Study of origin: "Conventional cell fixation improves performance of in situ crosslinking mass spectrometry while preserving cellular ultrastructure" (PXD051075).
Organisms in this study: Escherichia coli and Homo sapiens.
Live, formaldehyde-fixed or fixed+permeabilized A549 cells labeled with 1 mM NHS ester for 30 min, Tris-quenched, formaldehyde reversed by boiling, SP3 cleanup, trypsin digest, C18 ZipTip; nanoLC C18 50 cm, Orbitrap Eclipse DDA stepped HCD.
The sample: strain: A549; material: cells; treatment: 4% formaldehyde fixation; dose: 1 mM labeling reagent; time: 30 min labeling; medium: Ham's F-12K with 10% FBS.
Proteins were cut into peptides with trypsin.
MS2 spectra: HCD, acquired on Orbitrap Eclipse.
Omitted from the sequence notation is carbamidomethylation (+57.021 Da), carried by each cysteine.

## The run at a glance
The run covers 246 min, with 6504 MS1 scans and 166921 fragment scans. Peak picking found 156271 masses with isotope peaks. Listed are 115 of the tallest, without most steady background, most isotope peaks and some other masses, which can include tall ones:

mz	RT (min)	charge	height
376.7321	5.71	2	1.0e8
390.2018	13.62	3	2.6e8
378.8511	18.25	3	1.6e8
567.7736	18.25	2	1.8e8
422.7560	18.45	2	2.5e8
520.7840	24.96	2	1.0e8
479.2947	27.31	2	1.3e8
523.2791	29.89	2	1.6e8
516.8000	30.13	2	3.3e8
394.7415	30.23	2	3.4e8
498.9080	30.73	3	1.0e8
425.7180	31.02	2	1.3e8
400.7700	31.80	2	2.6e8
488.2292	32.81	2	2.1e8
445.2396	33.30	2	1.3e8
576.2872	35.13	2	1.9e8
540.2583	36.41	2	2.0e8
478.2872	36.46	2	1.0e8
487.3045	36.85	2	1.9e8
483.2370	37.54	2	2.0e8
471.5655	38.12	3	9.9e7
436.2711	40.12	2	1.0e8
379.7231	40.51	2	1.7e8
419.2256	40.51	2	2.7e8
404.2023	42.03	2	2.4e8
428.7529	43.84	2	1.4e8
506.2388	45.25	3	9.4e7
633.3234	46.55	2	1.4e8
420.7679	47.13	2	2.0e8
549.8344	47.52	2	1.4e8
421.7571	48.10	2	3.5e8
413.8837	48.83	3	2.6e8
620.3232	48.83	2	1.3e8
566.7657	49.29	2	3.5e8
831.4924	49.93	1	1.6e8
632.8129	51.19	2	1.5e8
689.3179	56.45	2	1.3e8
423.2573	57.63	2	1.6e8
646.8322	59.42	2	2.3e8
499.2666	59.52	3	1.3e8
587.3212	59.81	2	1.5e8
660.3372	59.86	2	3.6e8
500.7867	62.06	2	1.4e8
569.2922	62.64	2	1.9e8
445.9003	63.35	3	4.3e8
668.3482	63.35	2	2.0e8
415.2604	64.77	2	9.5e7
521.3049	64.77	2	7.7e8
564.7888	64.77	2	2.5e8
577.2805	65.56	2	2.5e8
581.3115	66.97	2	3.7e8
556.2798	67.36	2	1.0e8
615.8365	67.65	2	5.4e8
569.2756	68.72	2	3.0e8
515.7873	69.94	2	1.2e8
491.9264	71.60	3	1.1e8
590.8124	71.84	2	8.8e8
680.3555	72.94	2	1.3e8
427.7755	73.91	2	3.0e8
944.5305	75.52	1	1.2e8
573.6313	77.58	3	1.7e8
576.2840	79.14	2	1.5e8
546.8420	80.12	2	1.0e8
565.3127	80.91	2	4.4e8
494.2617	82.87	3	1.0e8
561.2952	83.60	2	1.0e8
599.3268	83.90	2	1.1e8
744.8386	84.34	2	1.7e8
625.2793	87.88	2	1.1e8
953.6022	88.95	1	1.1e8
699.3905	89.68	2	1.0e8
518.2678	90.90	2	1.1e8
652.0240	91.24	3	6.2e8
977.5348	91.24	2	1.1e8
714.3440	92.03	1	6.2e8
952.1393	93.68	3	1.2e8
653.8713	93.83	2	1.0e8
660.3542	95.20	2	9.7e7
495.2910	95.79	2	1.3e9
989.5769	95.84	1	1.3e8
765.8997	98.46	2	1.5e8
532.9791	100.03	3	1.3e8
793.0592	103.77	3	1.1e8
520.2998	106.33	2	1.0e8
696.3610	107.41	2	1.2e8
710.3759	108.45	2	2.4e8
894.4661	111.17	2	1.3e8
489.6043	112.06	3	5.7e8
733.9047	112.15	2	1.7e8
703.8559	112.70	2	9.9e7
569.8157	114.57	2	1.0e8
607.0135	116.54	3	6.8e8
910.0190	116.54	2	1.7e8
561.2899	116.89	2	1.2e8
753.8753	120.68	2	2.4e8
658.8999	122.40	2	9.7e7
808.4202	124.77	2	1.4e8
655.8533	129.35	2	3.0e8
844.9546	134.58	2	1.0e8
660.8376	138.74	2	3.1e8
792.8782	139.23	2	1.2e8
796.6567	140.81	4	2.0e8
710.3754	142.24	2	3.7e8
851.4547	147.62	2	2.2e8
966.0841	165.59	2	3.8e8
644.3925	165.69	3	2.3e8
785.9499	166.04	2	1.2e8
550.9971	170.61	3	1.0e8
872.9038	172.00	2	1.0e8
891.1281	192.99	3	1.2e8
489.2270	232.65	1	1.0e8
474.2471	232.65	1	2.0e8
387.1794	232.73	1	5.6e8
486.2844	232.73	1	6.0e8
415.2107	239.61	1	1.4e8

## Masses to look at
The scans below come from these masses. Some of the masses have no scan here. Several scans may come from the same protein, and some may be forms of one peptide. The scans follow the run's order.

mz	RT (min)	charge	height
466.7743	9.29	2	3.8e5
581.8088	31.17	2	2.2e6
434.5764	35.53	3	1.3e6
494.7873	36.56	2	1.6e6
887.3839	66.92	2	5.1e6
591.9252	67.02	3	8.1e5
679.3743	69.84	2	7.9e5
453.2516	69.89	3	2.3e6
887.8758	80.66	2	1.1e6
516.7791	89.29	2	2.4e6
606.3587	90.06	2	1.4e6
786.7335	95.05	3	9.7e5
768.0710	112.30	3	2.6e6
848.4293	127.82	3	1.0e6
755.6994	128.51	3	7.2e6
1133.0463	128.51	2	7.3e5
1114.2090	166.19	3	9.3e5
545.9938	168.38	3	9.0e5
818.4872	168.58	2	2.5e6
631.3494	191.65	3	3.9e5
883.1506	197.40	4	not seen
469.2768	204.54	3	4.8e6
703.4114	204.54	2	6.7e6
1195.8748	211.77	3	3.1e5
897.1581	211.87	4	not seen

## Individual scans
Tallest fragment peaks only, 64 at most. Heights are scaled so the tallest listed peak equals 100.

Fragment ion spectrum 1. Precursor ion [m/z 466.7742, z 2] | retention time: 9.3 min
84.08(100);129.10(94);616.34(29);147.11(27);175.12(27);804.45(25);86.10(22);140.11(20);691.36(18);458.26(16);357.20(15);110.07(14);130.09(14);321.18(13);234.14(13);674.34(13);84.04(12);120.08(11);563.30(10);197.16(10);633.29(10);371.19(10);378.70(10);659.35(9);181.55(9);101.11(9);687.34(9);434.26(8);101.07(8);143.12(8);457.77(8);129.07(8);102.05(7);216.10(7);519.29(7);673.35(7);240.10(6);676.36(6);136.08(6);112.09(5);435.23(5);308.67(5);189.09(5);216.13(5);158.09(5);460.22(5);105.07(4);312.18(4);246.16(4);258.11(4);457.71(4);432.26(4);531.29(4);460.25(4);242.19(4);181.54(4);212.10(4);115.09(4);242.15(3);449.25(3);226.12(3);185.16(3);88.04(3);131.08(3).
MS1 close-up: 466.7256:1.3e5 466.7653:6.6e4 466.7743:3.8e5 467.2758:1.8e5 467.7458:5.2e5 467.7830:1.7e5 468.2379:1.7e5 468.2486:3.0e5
Marked peaks: {"84.04": "imm. E-H2O", "84.08": "imm. K-NH3", "86.10": "imm. L/I", "101.07": "imm. Q", "101.11": "a1", "102.05": "imm. E", "129.10": "y1-H2O", "130.09": "y1-NH3", "147.11": "y1", "216.13": "y2-H2O", "234.14": "y2", "242.19": "b2", "321.18": "y3", "371.19": "int. LQE", "434.26": "y4", "457.77": "precursor-H2O(2+)", "458.26": "precursor-NH3(2+)", "563.30": "y5", "673.35": "y6-H2O", "674.34": "y6-NH3", "691.36": "y6", "804.45": "y7"}
What it could be:
1. KLQELSSK, 0.99
Probably mixed in: KREDSAPPSSVAR (3+), giving y1 175.12, y2 246.16, y4 432.26, y5 519.29, y6 616.34, b6 687.34

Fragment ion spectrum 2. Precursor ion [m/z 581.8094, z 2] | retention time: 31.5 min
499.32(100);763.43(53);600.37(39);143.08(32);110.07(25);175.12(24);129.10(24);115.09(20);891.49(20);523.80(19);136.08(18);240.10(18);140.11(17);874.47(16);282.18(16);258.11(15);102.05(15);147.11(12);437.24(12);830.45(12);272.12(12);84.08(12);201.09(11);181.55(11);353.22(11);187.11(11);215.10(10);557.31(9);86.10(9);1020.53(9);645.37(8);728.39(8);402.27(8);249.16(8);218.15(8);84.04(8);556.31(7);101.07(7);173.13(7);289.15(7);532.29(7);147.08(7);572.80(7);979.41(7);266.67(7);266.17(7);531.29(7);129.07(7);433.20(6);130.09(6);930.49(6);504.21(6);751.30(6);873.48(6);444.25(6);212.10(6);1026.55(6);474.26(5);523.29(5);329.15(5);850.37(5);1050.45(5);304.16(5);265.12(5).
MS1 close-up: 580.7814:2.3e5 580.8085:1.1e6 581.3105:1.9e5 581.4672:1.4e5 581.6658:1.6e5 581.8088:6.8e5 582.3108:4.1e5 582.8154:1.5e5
Marked peaks: {"84.04": "imm. E-H2O", "84.08": "imm. K-NH3", "101.07": "imm. Q", "102.05": "imm. E", "115.09": "a2", "129.10": "y1-H2O", "130.09": "y1-NH3", "136.08": "imm. Y", "143.08": "b2", "147.11": "y1", "201.09": "int. AE", "218.15": "y2", "240.10": "int. EQ-H2O", "258.11": "int. EQ", "265.12": "int. YT", "272.12": "b3", "282.18": "int. PK[+56.0262]", "329.15": "int. AEQ", "353.22": "int. PK[+56.0262]A", "402.27": "y3", "437.24": "y7-H2O(2+)", "499.32": "y4", "600.37": "y5", "763.43": "y6", "873.48": "y7-H2O", "874.47": "y7-NH3", "891.49": "y7", "1020.53": "y8"}
What it could be:
1. AAEQYTPK[+56.0262]AK, 0.90

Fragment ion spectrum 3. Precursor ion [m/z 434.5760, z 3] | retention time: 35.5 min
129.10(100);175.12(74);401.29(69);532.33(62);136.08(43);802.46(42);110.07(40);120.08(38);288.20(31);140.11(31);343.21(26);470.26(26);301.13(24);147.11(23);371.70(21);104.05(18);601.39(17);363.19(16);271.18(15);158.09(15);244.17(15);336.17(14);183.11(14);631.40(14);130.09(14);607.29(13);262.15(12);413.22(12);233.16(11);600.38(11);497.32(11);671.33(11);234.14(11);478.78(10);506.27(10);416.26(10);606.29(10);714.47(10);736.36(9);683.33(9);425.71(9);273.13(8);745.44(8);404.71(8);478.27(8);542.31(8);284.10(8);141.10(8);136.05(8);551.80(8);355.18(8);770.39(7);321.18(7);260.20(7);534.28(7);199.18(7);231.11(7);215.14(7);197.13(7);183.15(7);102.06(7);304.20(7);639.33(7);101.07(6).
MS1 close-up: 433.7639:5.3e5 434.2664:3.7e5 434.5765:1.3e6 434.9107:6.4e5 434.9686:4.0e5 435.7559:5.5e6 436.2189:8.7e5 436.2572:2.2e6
Marked peaks: {"104.05": "imm. M", "110.07": "imm. H", "136.08": "imm. Y", "158.09": "y1-NH3", "175.12": "y1", "183.11": "b2-NH3", "271.18": "y2-NH3", "273.13": "int. YH-CO", "288.20": "y2", "301.13": "int. YH", "336.17": "b6(2+)", "401.29": "y3", "470.26": "y8(2+)", "532.33": "y4", "551.80": "y9(2+)", "631.40": "y5", "671.33": "b6", "745.44": "y6", "770.39": "b7", "802.46": "y7"}
What it could be:
1. AKYHGNVMLLR, 0.99

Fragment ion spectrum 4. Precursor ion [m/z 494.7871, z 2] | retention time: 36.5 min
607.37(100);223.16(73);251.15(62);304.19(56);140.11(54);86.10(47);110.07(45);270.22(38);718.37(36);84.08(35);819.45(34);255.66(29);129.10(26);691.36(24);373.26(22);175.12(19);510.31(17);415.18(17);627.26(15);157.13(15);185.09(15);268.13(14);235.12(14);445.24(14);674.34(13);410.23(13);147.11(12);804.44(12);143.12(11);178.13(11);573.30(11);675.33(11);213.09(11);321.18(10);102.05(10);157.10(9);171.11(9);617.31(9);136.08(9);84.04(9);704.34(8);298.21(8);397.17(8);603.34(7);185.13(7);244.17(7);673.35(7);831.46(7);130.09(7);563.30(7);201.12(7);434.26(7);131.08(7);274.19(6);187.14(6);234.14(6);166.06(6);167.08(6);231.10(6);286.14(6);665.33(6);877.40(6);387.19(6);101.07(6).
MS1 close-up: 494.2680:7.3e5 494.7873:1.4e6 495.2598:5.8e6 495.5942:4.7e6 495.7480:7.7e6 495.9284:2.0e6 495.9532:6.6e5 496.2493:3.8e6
Compared with scan 1, this peptide measures about 56.03 Da heavier. The peaks in common include that scan's y1, y2, y3, y4, y5, y6 and y7. Moved by the same mass: that scan's b2 to 298.21.
Marked peaks: {"84.04": "imm. E-H2O", "84.08": "imm. K-NH3", "86.10": "imm. L/I", "101.07": "imm. Q", "102.05": "imm. E", "129.10": "y1-H2O", "130.09": "y1-NH3", "147.11": "y1", "157.13": "a1", "234.14": "y2", "270.22": "a2", "298.21": "b2", "321.18": "y3", "434.26": "y4", "563.30": "y5", "673.35": "y6-H2O", "674.34": "y6-NH3", "691.36": "y6", "804.44": "y7"}
What it could be:
1. K[+56.0262]LQELSSK, 0.75
2. other, 0.25

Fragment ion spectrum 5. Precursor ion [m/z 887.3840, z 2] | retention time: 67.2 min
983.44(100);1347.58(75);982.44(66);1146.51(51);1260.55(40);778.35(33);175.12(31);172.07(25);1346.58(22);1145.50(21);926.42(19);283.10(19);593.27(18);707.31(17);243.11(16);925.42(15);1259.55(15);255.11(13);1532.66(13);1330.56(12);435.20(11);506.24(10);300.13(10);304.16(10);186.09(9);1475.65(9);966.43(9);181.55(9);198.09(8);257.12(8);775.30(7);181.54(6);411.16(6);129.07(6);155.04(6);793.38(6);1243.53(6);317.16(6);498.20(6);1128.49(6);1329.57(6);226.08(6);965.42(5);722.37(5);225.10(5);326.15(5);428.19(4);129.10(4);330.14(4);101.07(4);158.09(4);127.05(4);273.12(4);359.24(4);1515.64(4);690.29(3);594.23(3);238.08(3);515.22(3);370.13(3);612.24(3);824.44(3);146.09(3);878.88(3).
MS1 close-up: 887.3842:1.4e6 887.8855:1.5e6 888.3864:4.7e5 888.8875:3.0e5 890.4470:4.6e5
Marked peaks: {"101.07": "imm. Q", "129.07": "int. AG", "155.04": "b2-NH3", "158.09": "y1-NH3", "172.07": "b2", "175.12": "y1", "186.09": "int. NA", "225.10": "b3-H2O", "226.08": "b3-NH3", "243.11": "b3", "255.11": "int. GQS-H2O", "257.12": "int. AGQ", "273.12": "int. GQS", "283.10": "b4-NH3", "300.13": "b4", "304.16": "y2", "330.14": "int. QSN", "411.16": "b5-NH3", "428.19": "b5", "435.20": "y3", "498.20": "b6-NH3", "506.24": "y4", "515.22": "b6", "593.27": "y5", "612.24": "b7-NH3", "690.29": "y6-NH3", "707.31": "y6", "775.30": "b8-NH3", "778.35": "y7", "925.42": "y8", "965.42": "y9-NH3", "982.44": "y9", "1128.49": "y10-NH3", "1145.50": "y10", "1259.55": "y11", "1346.58": "y12"}
What it could be:
1. GNAGQSNYGFANSAMER, 0.99

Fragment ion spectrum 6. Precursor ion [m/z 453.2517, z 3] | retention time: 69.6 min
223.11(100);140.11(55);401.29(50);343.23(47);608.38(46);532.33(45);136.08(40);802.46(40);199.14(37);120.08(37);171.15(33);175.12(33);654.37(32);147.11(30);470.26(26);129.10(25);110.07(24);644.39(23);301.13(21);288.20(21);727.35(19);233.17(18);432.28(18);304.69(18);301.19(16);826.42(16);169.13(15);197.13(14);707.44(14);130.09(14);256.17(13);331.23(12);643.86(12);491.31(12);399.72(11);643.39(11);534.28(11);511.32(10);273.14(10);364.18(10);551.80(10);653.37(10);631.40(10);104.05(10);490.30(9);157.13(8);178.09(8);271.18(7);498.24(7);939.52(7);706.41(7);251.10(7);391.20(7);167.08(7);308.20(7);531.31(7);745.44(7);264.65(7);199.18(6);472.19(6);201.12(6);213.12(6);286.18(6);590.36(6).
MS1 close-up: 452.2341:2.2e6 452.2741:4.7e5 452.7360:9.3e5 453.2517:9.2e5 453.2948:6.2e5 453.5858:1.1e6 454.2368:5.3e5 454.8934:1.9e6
Relative to scan 3, this peptide measures about 56.03 Da heavier. Recurring here: scan 3's y2, y3, y4, y5, y6, y7, y8(2+) and y9(2+). Moved by the same mass, divided by the ion's charge: that scan's b6 to 727.35, b6(2+) to 364.18, b7 to 826.42.
Marked peaks: {"104.05": "imm. M", "110.07": "imm. H", "136.08": "imm. Y", "175.12": "y1", "256.17": "b2", "271.18": "y2-NH3", "288.20": "y2", "364.18": "b6(2+)", "401.29": "y3", "470.26": "y8(2+)", "472.19": "int. YHGN", "532.33": "y4", "551.80": "y9(2+)", "631.40": "y5", "643.86": "y10(2+)", "727.35": "b6", "745.44": "y6", "802.46": "y7", "826.42": "b7", "939.52": "y8"}
What it could be:
1. AK[+56.0262]YHGNVMLLR, 0.90

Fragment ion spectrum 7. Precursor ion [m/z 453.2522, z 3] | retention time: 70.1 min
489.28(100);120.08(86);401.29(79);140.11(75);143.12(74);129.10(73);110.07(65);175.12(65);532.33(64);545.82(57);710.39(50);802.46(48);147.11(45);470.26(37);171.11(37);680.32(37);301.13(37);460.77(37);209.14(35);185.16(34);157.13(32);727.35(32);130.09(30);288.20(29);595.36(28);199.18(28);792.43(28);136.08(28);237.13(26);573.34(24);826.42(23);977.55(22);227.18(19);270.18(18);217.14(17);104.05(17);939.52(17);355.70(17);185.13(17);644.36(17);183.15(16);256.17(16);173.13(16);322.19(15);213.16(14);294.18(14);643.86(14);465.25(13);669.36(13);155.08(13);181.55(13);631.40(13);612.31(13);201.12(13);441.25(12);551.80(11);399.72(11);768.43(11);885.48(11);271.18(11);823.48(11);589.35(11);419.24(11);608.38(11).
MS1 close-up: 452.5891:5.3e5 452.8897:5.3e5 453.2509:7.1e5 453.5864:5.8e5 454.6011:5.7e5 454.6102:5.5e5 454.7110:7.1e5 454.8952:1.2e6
Same precursor as scan 6. The peaks in common include that scan's y3, y4, y5, y7, y8, y8(2+), y9(2+) and y10(2+).
Marked peaks: {"104.05": "imm. M", "110.07": "imm. H", "136.08": "imm. Y", "175.12": "y1", "256.17": "b2", "271.18": "y2-NH3", "288.20": "y2", "401.29": "y3", "470.26": "y8(2+)", "532.33": "y4", "551.80": "y9(2+)", "631.40": "y5", "643.86": "y10(2+)", "644.36": "y10(2+) iso1", "727.35": "b6", "802.46": "y7", "826.42": "b7", "939.52": "y8"}
What it could be:
1. AK[+56.0262]YHGNVMLLR, 0.90

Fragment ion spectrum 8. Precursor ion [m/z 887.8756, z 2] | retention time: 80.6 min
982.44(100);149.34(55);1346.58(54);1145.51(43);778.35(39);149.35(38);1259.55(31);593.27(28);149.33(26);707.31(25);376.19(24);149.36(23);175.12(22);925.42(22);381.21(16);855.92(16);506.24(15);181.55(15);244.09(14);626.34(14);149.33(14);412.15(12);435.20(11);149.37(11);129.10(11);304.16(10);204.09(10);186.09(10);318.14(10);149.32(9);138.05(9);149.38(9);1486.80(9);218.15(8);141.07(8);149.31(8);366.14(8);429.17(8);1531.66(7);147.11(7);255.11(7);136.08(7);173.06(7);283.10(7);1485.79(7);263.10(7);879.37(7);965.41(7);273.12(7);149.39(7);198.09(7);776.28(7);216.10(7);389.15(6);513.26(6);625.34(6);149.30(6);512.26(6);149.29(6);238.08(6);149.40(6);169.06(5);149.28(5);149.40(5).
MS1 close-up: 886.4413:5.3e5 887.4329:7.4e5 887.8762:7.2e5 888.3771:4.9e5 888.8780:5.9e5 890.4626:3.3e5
Relative to scan 5, the neutral mass is about 0.98 Da heavier. Recurring here: that scan's y5, y6, y7, y8, y9, y10, y11 and y12. Shifted by that mass: that scan's b2 to 173.06, b3 to 244.09, b5 to 429.17.
Marked peaks: {"136.08": "imm. Y", "173.06": "b2", "175.12": "y1", "186.09": "int. GQ", "216.10": "a3", "244.09": "b3", "255.11": "int. GQS-H2O", "273.12": "int. GQS", "283.10": "b4-H2O", "304.16": "y2", "412.15": "b5-NH3", "429.17": "b5", "435.20": "y3", "506.24": "y4", "593.27": "y5", "707.31": "y6", "776.28": "b8-NH3", "778.35": "y7", "879.37": "precursor-NH3(2+)", "925.42": "y8", "965.41": "y9-NH3", "982.44": "y9", "1145.51": "y10", "1259.55": "y11", "1346.58": "y12", "1531.66": "y14"}
What it could be:
1. GN[+0.9840]AGQSNYGFANSAMER, 0.98

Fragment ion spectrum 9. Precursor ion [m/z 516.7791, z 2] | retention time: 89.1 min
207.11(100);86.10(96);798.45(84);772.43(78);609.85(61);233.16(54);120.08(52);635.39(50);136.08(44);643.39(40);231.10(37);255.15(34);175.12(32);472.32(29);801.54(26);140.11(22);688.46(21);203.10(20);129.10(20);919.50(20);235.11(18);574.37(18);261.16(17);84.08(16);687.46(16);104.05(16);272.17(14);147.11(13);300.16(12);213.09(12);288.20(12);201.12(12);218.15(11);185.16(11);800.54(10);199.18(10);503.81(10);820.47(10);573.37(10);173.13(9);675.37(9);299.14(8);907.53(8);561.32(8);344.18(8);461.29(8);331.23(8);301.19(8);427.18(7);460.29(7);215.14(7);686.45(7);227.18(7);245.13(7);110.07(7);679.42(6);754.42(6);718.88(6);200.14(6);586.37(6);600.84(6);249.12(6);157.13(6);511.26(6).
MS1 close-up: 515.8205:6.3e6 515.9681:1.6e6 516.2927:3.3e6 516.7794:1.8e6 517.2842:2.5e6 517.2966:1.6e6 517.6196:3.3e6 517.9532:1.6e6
Marked peaks: {"86.10": "imm. L/I", "120.08": "imm. F", "136.08": "imm. Y", "175.12": "y1", "207.11": "a2", "235.11": "b2", "288.20": "y2", "472.32": "y3", "511.26": "int. YYK[+56.0262]", "635.39": "y4", "798.45": "y5"}
What it could be:
1. SFYYK[+56.0262]LR, 0.90

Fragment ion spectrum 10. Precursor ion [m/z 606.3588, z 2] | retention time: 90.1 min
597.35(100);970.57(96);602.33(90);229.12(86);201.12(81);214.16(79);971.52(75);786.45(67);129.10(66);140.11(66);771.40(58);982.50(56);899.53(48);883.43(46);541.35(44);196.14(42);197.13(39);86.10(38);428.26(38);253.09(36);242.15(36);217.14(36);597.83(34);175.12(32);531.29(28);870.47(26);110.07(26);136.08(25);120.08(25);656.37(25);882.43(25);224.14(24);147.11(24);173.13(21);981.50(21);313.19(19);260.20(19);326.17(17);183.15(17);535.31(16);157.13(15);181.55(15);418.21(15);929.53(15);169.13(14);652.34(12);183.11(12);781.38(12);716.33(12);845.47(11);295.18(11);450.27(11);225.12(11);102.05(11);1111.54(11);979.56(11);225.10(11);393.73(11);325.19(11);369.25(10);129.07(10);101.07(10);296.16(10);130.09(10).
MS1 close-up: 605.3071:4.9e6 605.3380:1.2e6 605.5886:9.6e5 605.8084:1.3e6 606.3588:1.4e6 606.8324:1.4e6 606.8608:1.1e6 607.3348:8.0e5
Marked peaks: {"86.10": "imm. L/I", "101.07": "a1", "102.05": "imm. E", "175.12": "y1", "214.16": "a2", "224.14": "b2-H2O", "225.12": "b2-NH3", "242.15": "b2", "295.18": "b3-H2O", "296.16": "b3-NH3", "313.19": "b3", "369.25": "int. ALK[+56.0262]", "393.73": "y6(2+)", "418.21": "y3", "450.27": "y7(2+)", "531.29": "y4", "597.35": "precursor-H2O(2+)", "602.33": "y5", "786.45": "y6", "899.53": "y7", "970.57": "y8"}
What it could be:
1. QLALK[+56.0262]ALNER, 0.90

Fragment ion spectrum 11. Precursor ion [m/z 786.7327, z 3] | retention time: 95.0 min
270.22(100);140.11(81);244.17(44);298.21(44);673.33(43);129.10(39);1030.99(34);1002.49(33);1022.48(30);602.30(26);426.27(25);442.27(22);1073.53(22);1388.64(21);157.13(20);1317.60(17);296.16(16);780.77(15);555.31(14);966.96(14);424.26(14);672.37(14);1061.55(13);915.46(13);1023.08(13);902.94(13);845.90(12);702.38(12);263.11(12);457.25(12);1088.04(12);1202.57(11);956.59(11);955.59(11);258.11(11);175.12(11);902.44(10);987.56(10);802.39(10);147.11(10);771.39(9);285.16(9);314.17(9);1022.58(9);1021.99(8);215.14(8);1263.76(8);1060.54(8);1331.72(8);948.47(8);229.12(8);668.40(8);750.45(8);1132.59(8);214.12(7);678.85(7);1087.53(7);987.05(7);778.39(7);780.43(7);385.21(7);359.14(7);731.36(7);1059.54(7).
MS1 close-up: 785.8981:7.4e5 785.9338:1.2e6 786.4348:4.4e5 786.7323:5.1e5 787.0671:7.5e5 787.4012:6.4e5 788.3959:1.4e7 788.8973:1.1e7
Marked peaks: {"129.10": "y1-H2O", "147.11": "y1", "157.13": "a1", "244.17": "y2", "258.11": "int. QE", "270.22": "a2", "296.16": "int. PTP", "298.21": "b2", "314.17": "int. ELA", "359.14": "int. CPT", "424.26": "y4-H2O", "426.27": "b3", "442.27": "y4", "555.31": "b4", "602.30": "y5", "668.40": "b5", "673.33": "y6", "678.85": "b12(2+)", "802.39": "y15(2+)", "845.90": "y16(2+)", "902.44": "y17(2+)", "902.94": "y17(2+) iso1", "915.46": "y8", "966.96": "y18(2+)", "1002.49": "y9", "1021.99": "y19-H2O(2+)", "1022.48": "y19-NH3(2+)", "1030.99": "y19(2+)", "1073.53": "y10", "1087.53": "y20(2+)", "1088.04": "y20(2+) iso1", "1202.57": "y11", "1317.60": "y12", "1388.64": "y13"}
What it could be:
1. K[+56.0262]LQELSSKADEASELACPTPK, 0.90

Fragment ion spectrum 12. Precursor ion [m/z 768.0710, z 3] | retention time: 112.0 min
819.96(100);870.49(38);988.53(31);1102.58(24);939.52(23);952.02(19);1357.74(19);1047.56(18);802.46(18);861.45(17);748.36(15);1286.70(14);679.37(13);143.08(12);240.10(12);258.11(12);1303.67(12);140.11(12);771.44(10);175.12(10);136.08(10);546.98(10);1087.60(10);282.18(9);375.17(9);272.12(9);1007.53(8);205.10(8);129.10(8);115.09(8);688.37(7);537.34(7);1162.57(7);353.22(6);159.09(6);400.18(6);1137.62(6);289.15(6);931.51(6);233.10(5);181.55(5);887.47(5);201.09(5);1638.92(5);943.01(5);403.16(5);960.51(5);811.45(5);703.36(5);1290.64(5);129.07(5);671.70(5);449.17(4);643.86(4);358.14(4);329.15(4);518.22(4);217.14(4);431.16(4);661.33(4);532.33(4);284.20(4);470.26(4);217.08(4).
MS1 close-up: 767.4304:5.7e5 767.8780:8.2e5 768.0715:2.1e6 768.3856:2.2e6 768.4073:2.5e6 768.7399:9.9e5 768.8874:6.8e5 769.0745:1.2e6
Compared with scan 7, this peptide measures about 944.46 Da heavier. Recurring here: scan 7's y1, y4, y7, y8, y8(2+) and y10(2+).
Marked peaks: {"115.09": "a2", "136.08": "imm. Y", "143.08": "b2", "175.12": "y1", "201.09": "int. AE", "240.10": "int. EQ-H2O", "258.11": "int. EQ", "272.12": "b3", "282.18": "int. PK[+56.0262]", "329.15": "int. AEQ", "353.22": "int. PK[+56.0262]A", "400.18": "b4", "470.26": "y8(2+)", "532.33": "y4", "537.34": "int. PK[+56.0262]AK[+56.0262]", "643.86": "y10(2+)", "679.37": "y11(2+)", "771.44": "y12(2+)", "802.46": "y7", "811.45": "y13-NH3(2+)", "819.96": "y13(2+)", "870.49": "y14(2+)", "939.52": "y8", "943.01": "y15-H2O(2+)", "952.02": "y15(2+)", "1007.53": "y16-NH3(2+)", "1102.58": "y9", "1286.70": "y10", "1357.74": "y11", "1638.92": "y13"}
What it could be:
1. AAEQYTPK[+56.0262]AK[+56.0262]YHGNVMLLR, 0.90

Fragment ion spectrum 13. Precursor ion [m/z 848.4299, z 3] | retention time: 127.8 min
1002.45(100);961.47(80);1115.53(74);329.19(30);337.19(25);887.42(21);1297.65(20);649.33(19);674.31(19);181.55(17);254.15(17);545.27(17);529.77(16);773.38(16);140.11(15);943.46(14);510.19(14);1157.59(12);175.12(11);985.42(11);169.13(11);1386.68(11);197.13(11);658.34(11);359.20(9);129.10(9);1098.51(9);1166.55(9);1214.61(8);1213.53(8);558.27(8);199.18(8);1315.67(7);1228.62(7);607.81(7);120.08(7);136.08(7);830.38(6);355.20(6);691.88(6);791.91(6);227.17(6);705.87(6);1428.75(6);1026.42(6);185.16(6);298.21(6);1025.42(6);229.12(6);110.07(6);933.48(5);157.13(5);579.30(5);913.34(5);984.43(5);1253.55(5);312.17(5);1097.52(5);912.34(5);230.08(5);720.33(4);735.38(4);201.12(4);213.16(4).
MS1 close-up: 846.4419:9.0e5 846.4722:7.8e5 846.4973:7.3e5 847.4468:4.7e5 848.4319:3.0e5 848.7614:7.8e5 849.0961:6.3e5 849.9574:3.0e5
Marked peaks: {"110.07": "imm. H", "169.13": "int. PV-CO", "175.12": "y1", "197.13": "int. PV", "199.18": "int. LI-CO", "201.12": "int. IN[+0.9840]-CO", "227.17": "int. LI", "229.12": "int. IN[+0.9840]", "230.08": "int. N[+0.9840]N", "254.15": "int. PVG", "312.17": "y3-NH3", "329.19": "y3", "355.20": "int. PVGT", "510.19": "b5", "529.77": "b11(2+)", "545.27": "y5", "558.27": "y10(2+)", "579.30": "b12(2+)", "607.81": "b13(2+)", "649.33": "b14-H2O(2+)", "658.34": "b14(2+)", "674.31": "y6", "705.87": "b15-H2O(2+)", "720.33": "b7", "773.38": "y7", "791.91": "y15(2+)", "830.38": "b9-H2O", "887.42": "y8", "933.48": "a10", "943.46": "b10-H2O", "961.47": "b10", "984.43": "y9-H2O", "985.42": "y9-NH3", "1002.45": "y9", "1097.52": "y10-H2O", "1098.51": "y10-NH3", "1115.53": "y10", "1157.59": "b12", "1214.61": "b13", "1228.62": "y11", "1297.65": "b14-H2O", "1315.67": "b14", "1386.68": "y13", "1428.75": "b15"}
What it could be:
1. EGDAHPLGALPVGTLIN[+0.9840]NVESEPGR, 0.95

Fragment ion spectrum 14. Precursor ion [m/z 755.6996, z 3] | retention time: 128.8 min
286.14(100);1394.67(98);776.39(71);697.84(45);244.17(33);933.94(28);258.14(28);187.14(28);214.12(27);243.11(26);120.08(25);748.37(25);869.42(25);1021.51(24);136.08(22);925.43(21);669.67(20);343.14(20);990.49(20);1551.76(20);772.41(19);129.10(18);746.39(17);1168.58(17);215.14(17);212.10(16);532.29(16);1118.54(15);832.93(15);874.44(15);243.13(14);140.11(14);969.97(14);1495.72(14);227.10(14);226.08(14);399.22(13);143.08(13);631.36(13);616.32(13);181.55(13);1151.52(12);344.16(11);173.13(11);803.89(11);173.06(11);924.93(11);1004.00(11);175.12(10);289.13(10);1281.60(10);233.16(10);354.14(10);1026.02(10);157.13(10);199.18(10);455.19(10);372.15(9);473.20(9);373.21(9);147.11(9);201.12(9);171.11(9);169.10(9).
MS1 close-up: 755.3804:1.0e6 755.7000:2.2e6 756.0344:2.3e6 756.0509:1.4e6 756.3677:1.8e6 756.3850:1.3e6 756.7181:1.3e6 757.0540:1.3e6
Marked peaks: {"120.08": "imm. F", "129.10": "y1-H2O", "147.11": "y1", "171.11": "int. GL", "173.06": "b2", "215.14": "int. LE-CO", "227.10": "int. PE", "243.11": "int. NQ", "243.13": "int. LE", "244.17": "y2", "258.14": "a3", "286.14": "b3", "289.13": "int. CK", "344.16": "int. NQT", "354.14": "int. ENQ-H2O", "372.15": "int. ENQ", "399.22": "b4", "473.20": "int. ENQT", "532.29": "y4", "631.36": "y5", "697.84": "y11(2+)", "746.39": "y6", "748.37": "y12(2+)", "803.89": "y13-NH3(2+)", "869.42": "y14(2+)", "874.44": "y7", "924.93": "y15-H2O(2+)", "925.43": "y15-NH3(2+)", "933.94": "y15(2+)", "1021.51": "y8", "1168.58": "y9", "1394.67": "y11", "1495.72": "y12"}
What it could be:
1. DGLLENQTPEFFQDVCKPK, 0.99

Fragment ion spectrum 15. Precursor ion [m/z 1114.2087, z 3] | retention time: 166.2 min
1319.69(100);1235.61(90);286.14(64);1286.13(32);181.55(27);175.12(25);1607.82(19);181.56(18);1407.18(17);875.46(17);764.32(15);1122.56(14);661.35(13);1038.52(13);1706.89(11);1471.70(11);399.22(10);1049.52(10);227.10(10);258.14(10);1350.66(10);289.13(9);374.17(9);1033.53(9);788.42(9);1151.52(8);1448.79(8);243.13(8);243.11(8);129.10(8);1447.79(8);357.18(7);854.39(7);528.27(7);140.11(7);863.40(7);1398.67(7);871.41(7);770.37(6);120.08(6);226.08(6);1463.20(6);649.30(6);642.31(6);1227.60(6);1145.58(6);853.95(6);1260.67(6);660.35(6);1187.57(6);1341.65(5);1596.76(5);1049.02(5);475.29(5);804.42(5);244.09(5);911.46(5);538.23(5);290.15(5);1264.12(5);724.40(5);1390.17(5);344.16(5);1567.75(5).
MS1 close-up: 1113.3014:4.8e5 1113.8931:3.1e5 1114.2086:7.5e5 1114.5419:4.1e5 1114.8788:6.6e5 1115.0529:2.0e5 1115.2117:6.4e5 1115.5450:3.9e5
Compared with scan 14, the neutral mass is about 1075.53 Da heavier. The peaks in common include scan 14's b3 and b4. Shifted by that mass, divided by the ion's charge: that scan's y2 to 1319.69 (y11 here), y4 to 1607.82 (y13 here), y5 to 1706.89 (y14 here), y11(2+) to 1235.61 (y20(2+) here), y12(2+) to 1286.13 (y21(2+) here).
Marked peaks: {"120.08": "imm. F", "175.12": "y1", "226.08": "int. EN-H2O", "227.10": "int. PE", "243.11": "int. NQ", "243.13": "int. LE", "244.09": "int. EN", "258.14": "a3", "286.14": "b3", "289.13": "int. CK", "290.15": "y2", "344.16": "int. NQT", "357.18": "int. LEN", "374.17": "int. PEF", "399.22": "b4", "528.27": "b5", "538.23": "int. FFQD", "642.31": "b6", "649.30": "int. PEFFQ", "660.35": "y11(2+)", "724.40": "y12(2+)", "764.32": "int. PEFFQD", "770.37": "b7", "788.42": "y7", "804.42": "y13(2+)", "853.95": "y14(2+)", "854.39": "b8-NH3", "871.41": "b8", "875.46": "y8", "911.46": "y15(2+)", "1038.52": "y9", "1049.02": "y17(2+)", "1049.52": "y17(2+) iso1", "1122.56": "y18(2+)", "1235.61": "y20(2+)", "1286.13": "y21(2+)", "1319.69": "y11", "1341.65": "y22-NH3(2+)", "1398.67": "y23-NH3(2+)", "1407.18": "y23(2+)", "1447.79": "y12", "1448.79": "y12 iso1", "1463.20": "y24-NH3(2+)", "1471.70": "y24(2+)", "1607.82": "y13", "1706.89": "y14"}
What it could be:
1. DGLLENQTPEFFQDVCKPK[+56.0262]YSGTLNLDR, 0.85
2. other, 0.15

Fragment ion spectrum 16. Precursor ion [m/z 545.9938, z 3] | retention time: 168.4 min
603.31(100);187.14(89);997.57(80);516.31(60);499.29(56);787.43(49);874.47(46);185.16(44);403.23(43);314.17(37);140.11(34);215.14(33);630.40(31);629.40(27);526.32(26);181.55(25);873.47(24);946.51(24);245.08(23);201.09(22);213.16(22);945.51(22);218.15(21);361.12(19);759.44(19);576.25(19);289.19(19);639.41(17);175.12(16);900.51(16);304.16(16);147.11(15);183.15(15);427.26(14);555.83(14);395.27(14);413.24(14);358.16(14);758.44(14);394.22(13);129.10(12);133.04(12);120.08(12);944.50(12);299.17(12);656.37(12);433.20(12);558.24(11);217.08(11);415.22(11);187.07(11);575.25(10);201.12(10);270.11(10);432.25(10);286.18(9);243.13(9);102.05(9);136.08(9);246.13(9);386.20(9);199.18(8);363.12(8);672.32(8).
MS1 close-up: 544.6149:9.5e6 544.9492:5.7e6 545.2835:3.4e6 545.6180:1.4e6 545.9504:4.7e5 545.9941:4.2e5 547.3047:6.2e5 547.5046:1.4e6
Marked peaks: {"102.05": "imm. E", "175.12": "y1", "185.16": "a2", "213.16": "b2", "304.16": "y2", "314.17": "int. LEA", "394.22": "y6(2+)", "395.27": "int. PLK[+56.0262]", "413.24": "b4", "427.26": "int. LEAL", "433.20": "y3", "499.29": "y8(2+)", "526.32": "b5", "555.83": "y9(2+)", "603.31": "y5", "639.41": "b6", "787.43": "y6", "900.51": "y7", "997.57": "y8"}
What it could be:
1. VLEALLPLK[+56.0262]GLEER, 0.90

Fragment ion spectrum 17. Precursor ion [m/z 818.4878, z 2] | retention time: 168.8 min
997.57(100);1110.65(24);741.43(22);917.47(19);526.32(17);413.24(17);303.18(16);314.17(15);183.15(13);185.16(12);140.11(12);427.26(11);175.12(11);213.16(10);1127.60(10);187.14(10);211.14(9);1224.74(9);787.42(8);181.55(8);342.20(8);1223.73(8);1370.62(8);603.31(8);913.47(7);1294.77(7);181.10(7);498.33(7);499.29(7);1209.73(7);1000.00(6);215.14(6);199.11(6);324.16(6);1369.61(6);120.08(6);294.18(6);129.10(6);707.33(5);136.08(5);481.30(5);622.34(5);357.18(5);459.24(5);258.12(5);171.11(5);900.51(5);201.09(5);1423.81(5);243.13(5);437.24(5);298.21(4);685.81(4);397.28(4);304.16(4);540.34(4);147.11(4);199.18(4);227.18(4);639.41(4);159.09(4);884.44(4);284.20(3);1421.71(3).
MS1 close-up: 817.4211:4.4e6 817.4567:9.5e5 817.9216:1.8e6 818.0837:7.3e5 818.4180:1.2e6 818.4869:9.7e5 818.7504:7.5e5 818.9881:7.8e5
The same neutral mass as scan 16, in a different charge state and at about the same time. Shared peaks include scan 16's b5, b6, y1, y2, y5, y7, y8 and y8(2+).
Marked peaks: {"171.11": "int. GL", "175.12": "y1", "183.15": "int. LP-CO", "185.16": "a2", "199.18": "int. LL-CO", "201.09": "int. EA", "211.14": "int. LP", "213.16": "b2", "215.14": "int. LE-CO", "227.18": "int. LL", "243.13": "int. LE", "298.21": "int. LK[+56.0262]", "304.16": "y2", "314.17": "int. LEA", "342.20": "b3", "413.24": "b4", "427.26": "int. LEAL", "498.33": "a5", "499.29": "y8(2+)", "526.32": "b5", "603.31": "y5", "639.41": "b6", "900.51": "y7", "997.57": "y8", "1110.65": "y9", "1223.73": "y10", "1224.74": "y10 iso1", "1294.77": "y11", "1423.81": "y12"}
What it could be:
1. VLEALLPLK[+56.0262]GLEER, 0.90

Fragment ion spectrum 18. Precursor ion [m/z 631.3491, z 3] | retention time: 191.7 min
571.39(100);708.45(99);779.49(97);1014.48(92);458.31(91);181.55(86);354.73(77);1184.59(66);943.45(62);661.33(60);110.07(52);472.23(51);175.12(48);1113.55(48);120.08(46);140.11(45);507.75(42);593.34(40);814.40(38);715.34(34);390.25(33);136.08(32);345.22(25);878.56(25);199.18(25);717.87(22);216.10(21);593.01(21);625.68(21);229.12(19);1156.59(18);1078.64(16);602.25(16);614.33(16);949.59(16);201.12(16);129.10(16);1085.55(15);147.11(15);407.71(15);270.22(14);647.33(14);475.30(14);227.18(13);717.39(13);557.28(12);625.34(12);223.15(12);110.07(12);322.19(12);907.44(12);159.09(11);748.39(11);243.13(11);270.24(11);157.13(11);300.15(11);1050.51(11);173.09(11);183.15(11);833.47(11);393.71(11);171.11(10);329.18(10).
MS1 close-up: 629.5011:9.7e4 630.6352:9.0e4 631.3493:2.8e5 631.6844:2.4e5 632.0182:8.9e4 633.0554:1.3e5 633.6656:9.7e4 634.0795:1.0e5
Marked peaks: {"110.07": "imm. H", "171.11": "int. AV", "175.12": "y1", "199.18": "int. IL-CO", "201.12": "int. DL-CO", "216.10": "int. SQ", "227.18": "int. IL", "229.12": "int. DL", "300.15": "int. VEA", "322.19": "int. AHI", "345.22": "y3", "354.73": "y6(2+)", "390.25": "y7(2+)", "407.71": "b7(2+)", "458.31": "y4", "472.23": "b8(2+)", "475.30": "y9(2+)", "507.75": "b9(2+)", "557.28": "b10(2+)", "571.39": "y5", "593.01": "y16(3+)", "593.34": "y16(3+) iso1", "602.25": "b5", "625.34": "precursor-H2O(3+)", "625.68": "precursor-NH3(3+)", "661.33": "b12(2+)", "708.45": "y6", "715.34": "b6", "717.87": "b13(2+)", "779.49": "y7", "814.40": "b7", "878.56": "y8", "943.45": "b8", "949.59": "y9", "1014.48": "b9", "1078.64": "y10", "1085.55": "a10", "1113.55": "b10", "1156.59": "a11", "1184.59": "b11"}
What it could be:
1. DSQRDLVEAVAHILGIR, 0.99

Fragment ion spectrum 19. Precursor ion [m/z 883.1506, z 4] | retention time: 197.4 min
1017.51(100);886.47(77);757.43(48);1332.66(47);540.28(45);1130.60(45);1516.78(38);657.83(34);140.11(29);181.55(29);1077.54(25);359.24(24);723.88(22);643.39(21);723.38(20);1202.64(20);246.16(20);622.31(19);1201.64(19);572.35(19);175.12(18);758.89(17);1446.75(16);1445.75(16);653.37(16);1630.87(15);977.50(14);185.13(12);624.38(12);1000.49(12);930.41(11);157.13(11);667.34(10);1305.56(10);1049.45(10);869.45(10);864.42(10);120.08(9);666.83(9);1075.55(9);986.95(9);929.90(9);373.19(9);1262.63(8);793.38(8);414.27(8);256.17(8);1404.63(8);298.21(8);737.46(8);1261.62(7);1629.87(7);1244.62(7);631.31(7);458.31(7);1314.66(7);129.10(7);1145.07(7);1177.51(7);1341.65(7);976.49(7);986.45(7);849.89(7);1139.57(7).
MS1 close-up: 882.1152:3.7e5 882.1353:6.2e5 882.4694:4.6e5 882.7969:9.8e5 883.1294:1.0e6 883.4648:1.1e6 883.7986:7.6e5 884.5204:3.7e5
Marked peaks: {"120.08": "imm. F", "175.12": "y1", "256.17": "b5(2+)", "414.27": "b4", "849.89": "y13(2+)", "929.90": "y14(2+)", "930.41": "y14(2+) iso1", "986.45": "y15(2+)", "986.95": "y15(2+) iso1", "1049.45": "y8", "1177.51": "y9", "1305.56": "y10", "1404.63": "y11"}
What it could be:
1. AKLTPGCEAEAETEAICFFVQQFTDMEHNR, 0.90

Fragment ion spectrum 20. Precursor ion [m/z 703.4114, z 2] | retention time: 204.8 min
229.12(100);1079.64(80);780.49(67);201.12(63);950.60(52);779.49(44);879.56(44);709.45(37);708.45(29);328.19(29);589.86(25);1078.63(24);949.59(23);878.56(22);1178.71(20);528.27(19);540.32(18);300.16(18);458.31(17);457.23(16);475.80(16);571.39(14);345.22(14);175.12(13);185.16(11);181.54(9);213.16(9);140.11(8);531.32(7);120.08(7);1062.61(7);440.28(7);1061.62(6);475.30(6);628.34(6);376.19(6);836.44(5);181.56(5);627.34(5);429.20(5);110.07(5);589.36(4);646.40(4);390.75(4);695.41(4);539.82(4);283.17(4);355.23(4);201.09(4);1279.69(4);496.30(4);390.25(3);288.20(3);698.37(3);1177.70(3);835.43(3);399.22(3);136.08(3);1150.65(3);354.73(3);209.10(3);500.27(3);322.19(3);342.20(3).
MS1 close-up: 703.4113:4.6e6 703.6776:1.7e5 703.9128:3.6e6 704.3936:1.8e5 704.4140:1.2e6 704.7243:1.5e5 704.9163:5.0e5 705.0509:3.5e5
Compared with scan 18, the neutral mass is about 486.22 Da lighter. Shared peaks include that scan's y6, y6(2+), y7, y7(2+), y8, y9, y9(2+) and y10. Shifted by that mass: that scan's b6 to 229.12 (b2 here), b7 to 328.19 (b3 here), b8 to 457.23 (b4 here), b9 to 528.27 (b5 here), b10 to 627.34 (b6 here).
Marked peaks: {"110.07": "imm. H", "175.12": "y1", "185.16": "int. LV-CO", "201.09": "int. EA", "201.12": "a2", "209.10": "int. AH", "213.16": "int. LV", "229.12": "b2", "288.20": "y2", "300.16": "int. VEA", "322.19": "int. AHI", "328.19": "b3", "342.20": "int. LVE", "345.22": "y3", "354.73": "y6(2+)", "390.25": "y7(2+)", "399.22": "int. VEAV", "457.23": "b4", "458.31": "y4", "475.30": "y9(2+)", "500.27": "a5", "528.27": "b5", "539.82": "y10(2+)", "571.39": "y5", "589.36": "y11(2+)", "627.34": "b6", "698.37": "b7", "708.45": "y6", "779.49": "y7", "835.43": "b8", "878.56": "y8", "949.59": "y9", "1078.63": "y10", "1177.70": "y11"}
What it could be:
1. DLVEAVAHILGIR, 0.99

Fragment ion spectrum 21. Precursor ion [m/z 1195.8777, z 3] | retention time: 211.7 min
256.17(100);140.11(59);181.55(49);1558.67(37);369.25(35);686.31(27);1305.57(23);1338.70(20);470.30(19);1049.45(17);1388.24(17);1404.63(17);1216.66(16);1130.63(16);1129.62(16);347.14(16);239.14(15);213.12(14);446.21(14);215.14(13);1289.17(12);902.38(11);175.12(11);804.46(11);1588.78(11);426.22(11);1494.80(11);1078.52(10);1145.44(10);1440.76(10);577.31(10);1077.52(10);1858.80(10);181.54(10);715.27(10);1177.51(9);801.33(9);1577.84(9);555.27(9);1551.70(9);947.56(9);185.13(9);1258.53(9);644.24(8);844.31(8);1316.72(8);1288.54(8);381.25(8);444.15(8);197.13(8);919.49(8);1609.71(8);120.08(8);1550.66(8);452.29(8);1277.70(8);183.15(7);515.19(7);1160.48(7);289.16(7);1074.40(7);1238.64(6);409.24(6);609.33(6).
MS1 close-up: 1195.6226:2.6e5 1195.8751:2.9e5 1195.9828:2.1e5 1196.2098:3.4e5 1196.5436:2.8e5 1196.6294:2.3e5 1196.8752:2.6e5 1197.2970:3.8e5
Compared with scan 19, this peptide measures about 56.04 Da heavier. Shared peaks include scan 19's y1, y8, y9, y10 and y11. Moved by the same mass: that scan's b4 to 470.30.
Marked peaks: {"120.08": "imm. F", "175.12": "y1", "185.13": "b3(2+)", "197.13": "int. LT-H2O", "215.14": "int. LT", "239.14": "b2-NH3", "256.17": "b2", "289.16": "y2", "369.25": "b3", "426.22": "y3", "444.15": "int. PGCE", "452.29": "b4-H2O", "470.30": "b4", "515.19": "int. PGCEA", "555.27": "y4", "644.24": "int. PGCEAE", "686.31": "y5", "801.33": "y6", "902.38": "y7", "1049.45": "y8", "1160.48": "y9-NH3", "1177.51": "y9", "1288.54": "y10-NH3", "1305.57": "y10", "1404.63": "y11", "1551.70": "y12", "1558.67": "y26(2+)", "1858.80": "y14"}
What it could be:
1. AK[+56.0262]LTPGCEAEAETEAICFFVQQFTDMEHNR, 0.90

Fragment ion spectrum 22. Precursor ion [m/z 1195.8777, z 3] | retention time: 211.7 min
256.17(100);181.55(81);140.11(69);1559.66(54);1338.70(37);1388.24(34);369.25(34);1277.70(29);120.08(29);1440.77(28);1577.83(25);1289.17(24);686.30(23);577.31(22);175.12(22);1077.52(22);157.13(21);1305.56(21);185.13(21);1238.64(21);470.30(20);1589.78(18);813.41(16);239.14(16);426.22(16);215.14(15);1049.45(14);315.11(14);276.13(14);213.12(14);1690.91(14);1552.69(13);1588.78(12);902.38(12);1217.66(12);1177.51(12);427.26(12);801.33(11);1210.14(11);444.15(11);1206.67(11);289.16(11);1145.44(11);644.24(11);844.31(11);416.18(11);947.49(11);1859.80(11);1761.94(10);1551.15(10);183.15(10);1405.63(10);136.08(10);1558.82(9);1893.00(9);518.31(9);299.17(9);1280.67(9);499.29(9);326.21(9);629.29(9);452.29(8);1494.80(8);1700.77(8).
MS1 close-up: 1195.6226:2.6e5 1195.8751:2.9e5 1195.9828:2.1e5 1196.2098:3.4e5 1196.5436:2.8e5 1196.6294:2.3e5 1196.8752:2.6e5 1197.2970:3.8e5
Marked peaks: {"120.08": "imm. F", "175.12": "y1", "185.13": "b3(2+)", "239.14": "b2-NH3", "256.17": "b2", "289.16": "y2", "315.11": "int. PGC", "369.25": "b3", "426.22": "y3", "444.15": "int. PGCE", "452.29": "b4-H2O", "470.30": "b4", "644.24": "int. PGCEAE", "686.30": "y5", "801.33": "y6", "902.38": "y7", "1049.45": "y8", "1177.51": "y9", "1305.56": "y10"}
What it could be:
1. AK[+56.0262]LTPGCEAEAETEAICFFVQQFTDMEHNR, 0.40
2. other, 0.60

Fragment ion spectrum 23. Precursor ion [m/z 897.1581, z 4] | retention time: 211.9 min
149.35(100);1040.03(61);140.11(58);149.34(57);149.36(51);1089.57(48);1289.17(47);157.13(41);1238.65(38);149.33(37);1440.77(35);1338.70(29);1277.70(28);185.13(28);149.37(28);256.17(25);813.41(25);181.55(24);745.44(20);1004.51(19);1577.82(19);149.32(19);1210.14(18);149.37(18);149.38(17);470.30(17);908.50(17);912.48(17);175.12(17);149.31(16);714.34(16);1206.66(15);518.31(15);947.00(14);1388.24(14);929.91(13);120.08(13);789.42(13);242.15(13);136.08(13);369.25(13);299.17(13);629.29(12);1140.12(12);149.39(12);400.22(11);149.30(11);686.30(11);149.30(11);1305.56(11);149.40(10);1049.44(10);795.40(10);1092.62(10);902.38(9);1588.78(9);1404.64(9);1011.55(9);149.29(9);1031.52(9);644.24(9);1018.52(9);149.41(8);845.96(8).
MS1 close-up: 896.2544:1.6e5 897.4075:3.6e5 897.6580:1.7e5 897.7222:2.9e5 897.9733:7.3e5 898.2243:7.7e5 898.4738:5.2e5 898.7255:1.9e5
Marked peaks: {"120.08": "imm. F", "175.12": "y1", "185.13": "b3(2+)", "256.17": "b2", "369.25": "b3", "470.30": "b4", "686.30": "y5", "902.38": "y7", "929.91": "y14(2+)", "1049.44": "y8", "1305.56": "y10", "1404.64": "y11"}
What it could be:
1. AK[+56.0262]LTPGCEAEAETEAICFFVQQFTDMEHNR, 0.40
2. other, 0.60

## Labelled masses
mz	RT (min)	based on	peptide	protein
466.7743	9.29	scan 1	KLQELSSK	FASN
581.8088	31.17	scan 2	AAEQYTPK[+56.0262]AK	FASN
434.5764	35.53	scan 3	AKYHGNVMLLR	FASN
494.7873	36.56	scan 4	K[+56.0262]LQELSSK (uncertain)	FASN, if the peptide is right
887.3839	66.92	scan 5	GNAGQSNYGFANSAMER	FASN
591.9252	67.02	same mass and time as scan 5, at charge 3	GNAGQSNYGFANSAMER	FASN
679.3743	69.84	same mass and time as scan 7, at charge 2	AK[+56.0262]YHGNVMLLR	FASN
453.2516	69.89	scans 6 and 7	AK[+56.0262]YHGNVMLLR	FASN
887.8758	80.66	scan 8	GN[+0.9840]AGQSNYGFANSAMER	FASN
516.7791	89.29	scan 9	SFYYK[+56.0262]LR	FASN
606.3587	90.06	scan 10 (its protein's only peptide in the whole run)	QLALK[+56.0262]ALNER	TMEM115 (rests on one peptide)
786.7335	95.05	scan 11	K[+56.0262]LQELSSKADEASELACPTPK	FASN
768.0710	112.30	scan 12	AAEQYTPK[+56.0262]AK[+56.0262]YHGNVMLLR	FASN
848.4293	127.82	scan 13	EGDAHPLGALPVGTLIN[+0.9840]NVESEPGR	MRPL2
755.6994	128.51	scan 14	DGLLENQTPEFFQDVCKPK	FASN
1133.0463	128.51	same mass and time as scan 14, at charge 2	DGLLENQTPEFFQDVCKPK	FASN
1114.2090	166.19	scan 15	DGLLENQTPEFFQDVCKPK[+56.0262]YSGTLNLDR	FASN
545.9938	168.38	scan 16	VLEALLPLK[+56.0262]GLEER	FASN
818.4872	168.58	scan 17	VLEALLPLK[+56.0262]GLEER	FASN
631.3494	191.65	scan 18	DSQRDLVEAVAHILGIR	FASN
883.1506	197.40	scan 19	AKLTPGCEAEAETEAICFFVQQFTDMEHNR	FASN
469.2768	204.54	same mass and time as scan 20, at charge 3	DLVEAVAHILGIR	FASN
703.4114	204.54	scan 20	DLVEAVAHILGIR	FASN
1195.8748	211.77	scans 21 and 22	AK[+56.0262]LTPGCEAEAETEAICFFVQQFTDMEHNR	FASN
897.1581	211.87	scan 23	AK[+56.0262]LTPGCEAEAETEAICFFVQQFTDMEHNR (only a guess)	FASN, if the peptide is right

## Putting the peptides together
- Scans 1, 2, 3, 5, 6, 7, 8, 9, 11, 12, 14, 15, 16, 17, 18, 19, 20 and 21: 13 peptides of Fatty acid synthase (FASN, P49327). These scans cover residues 1977-2004, 2027-2043, 2122-2138, 2186-2206, 2353-2396 and 2422-2447 of its 2511 residues. Scans 4, 22 and 23 may belong here too.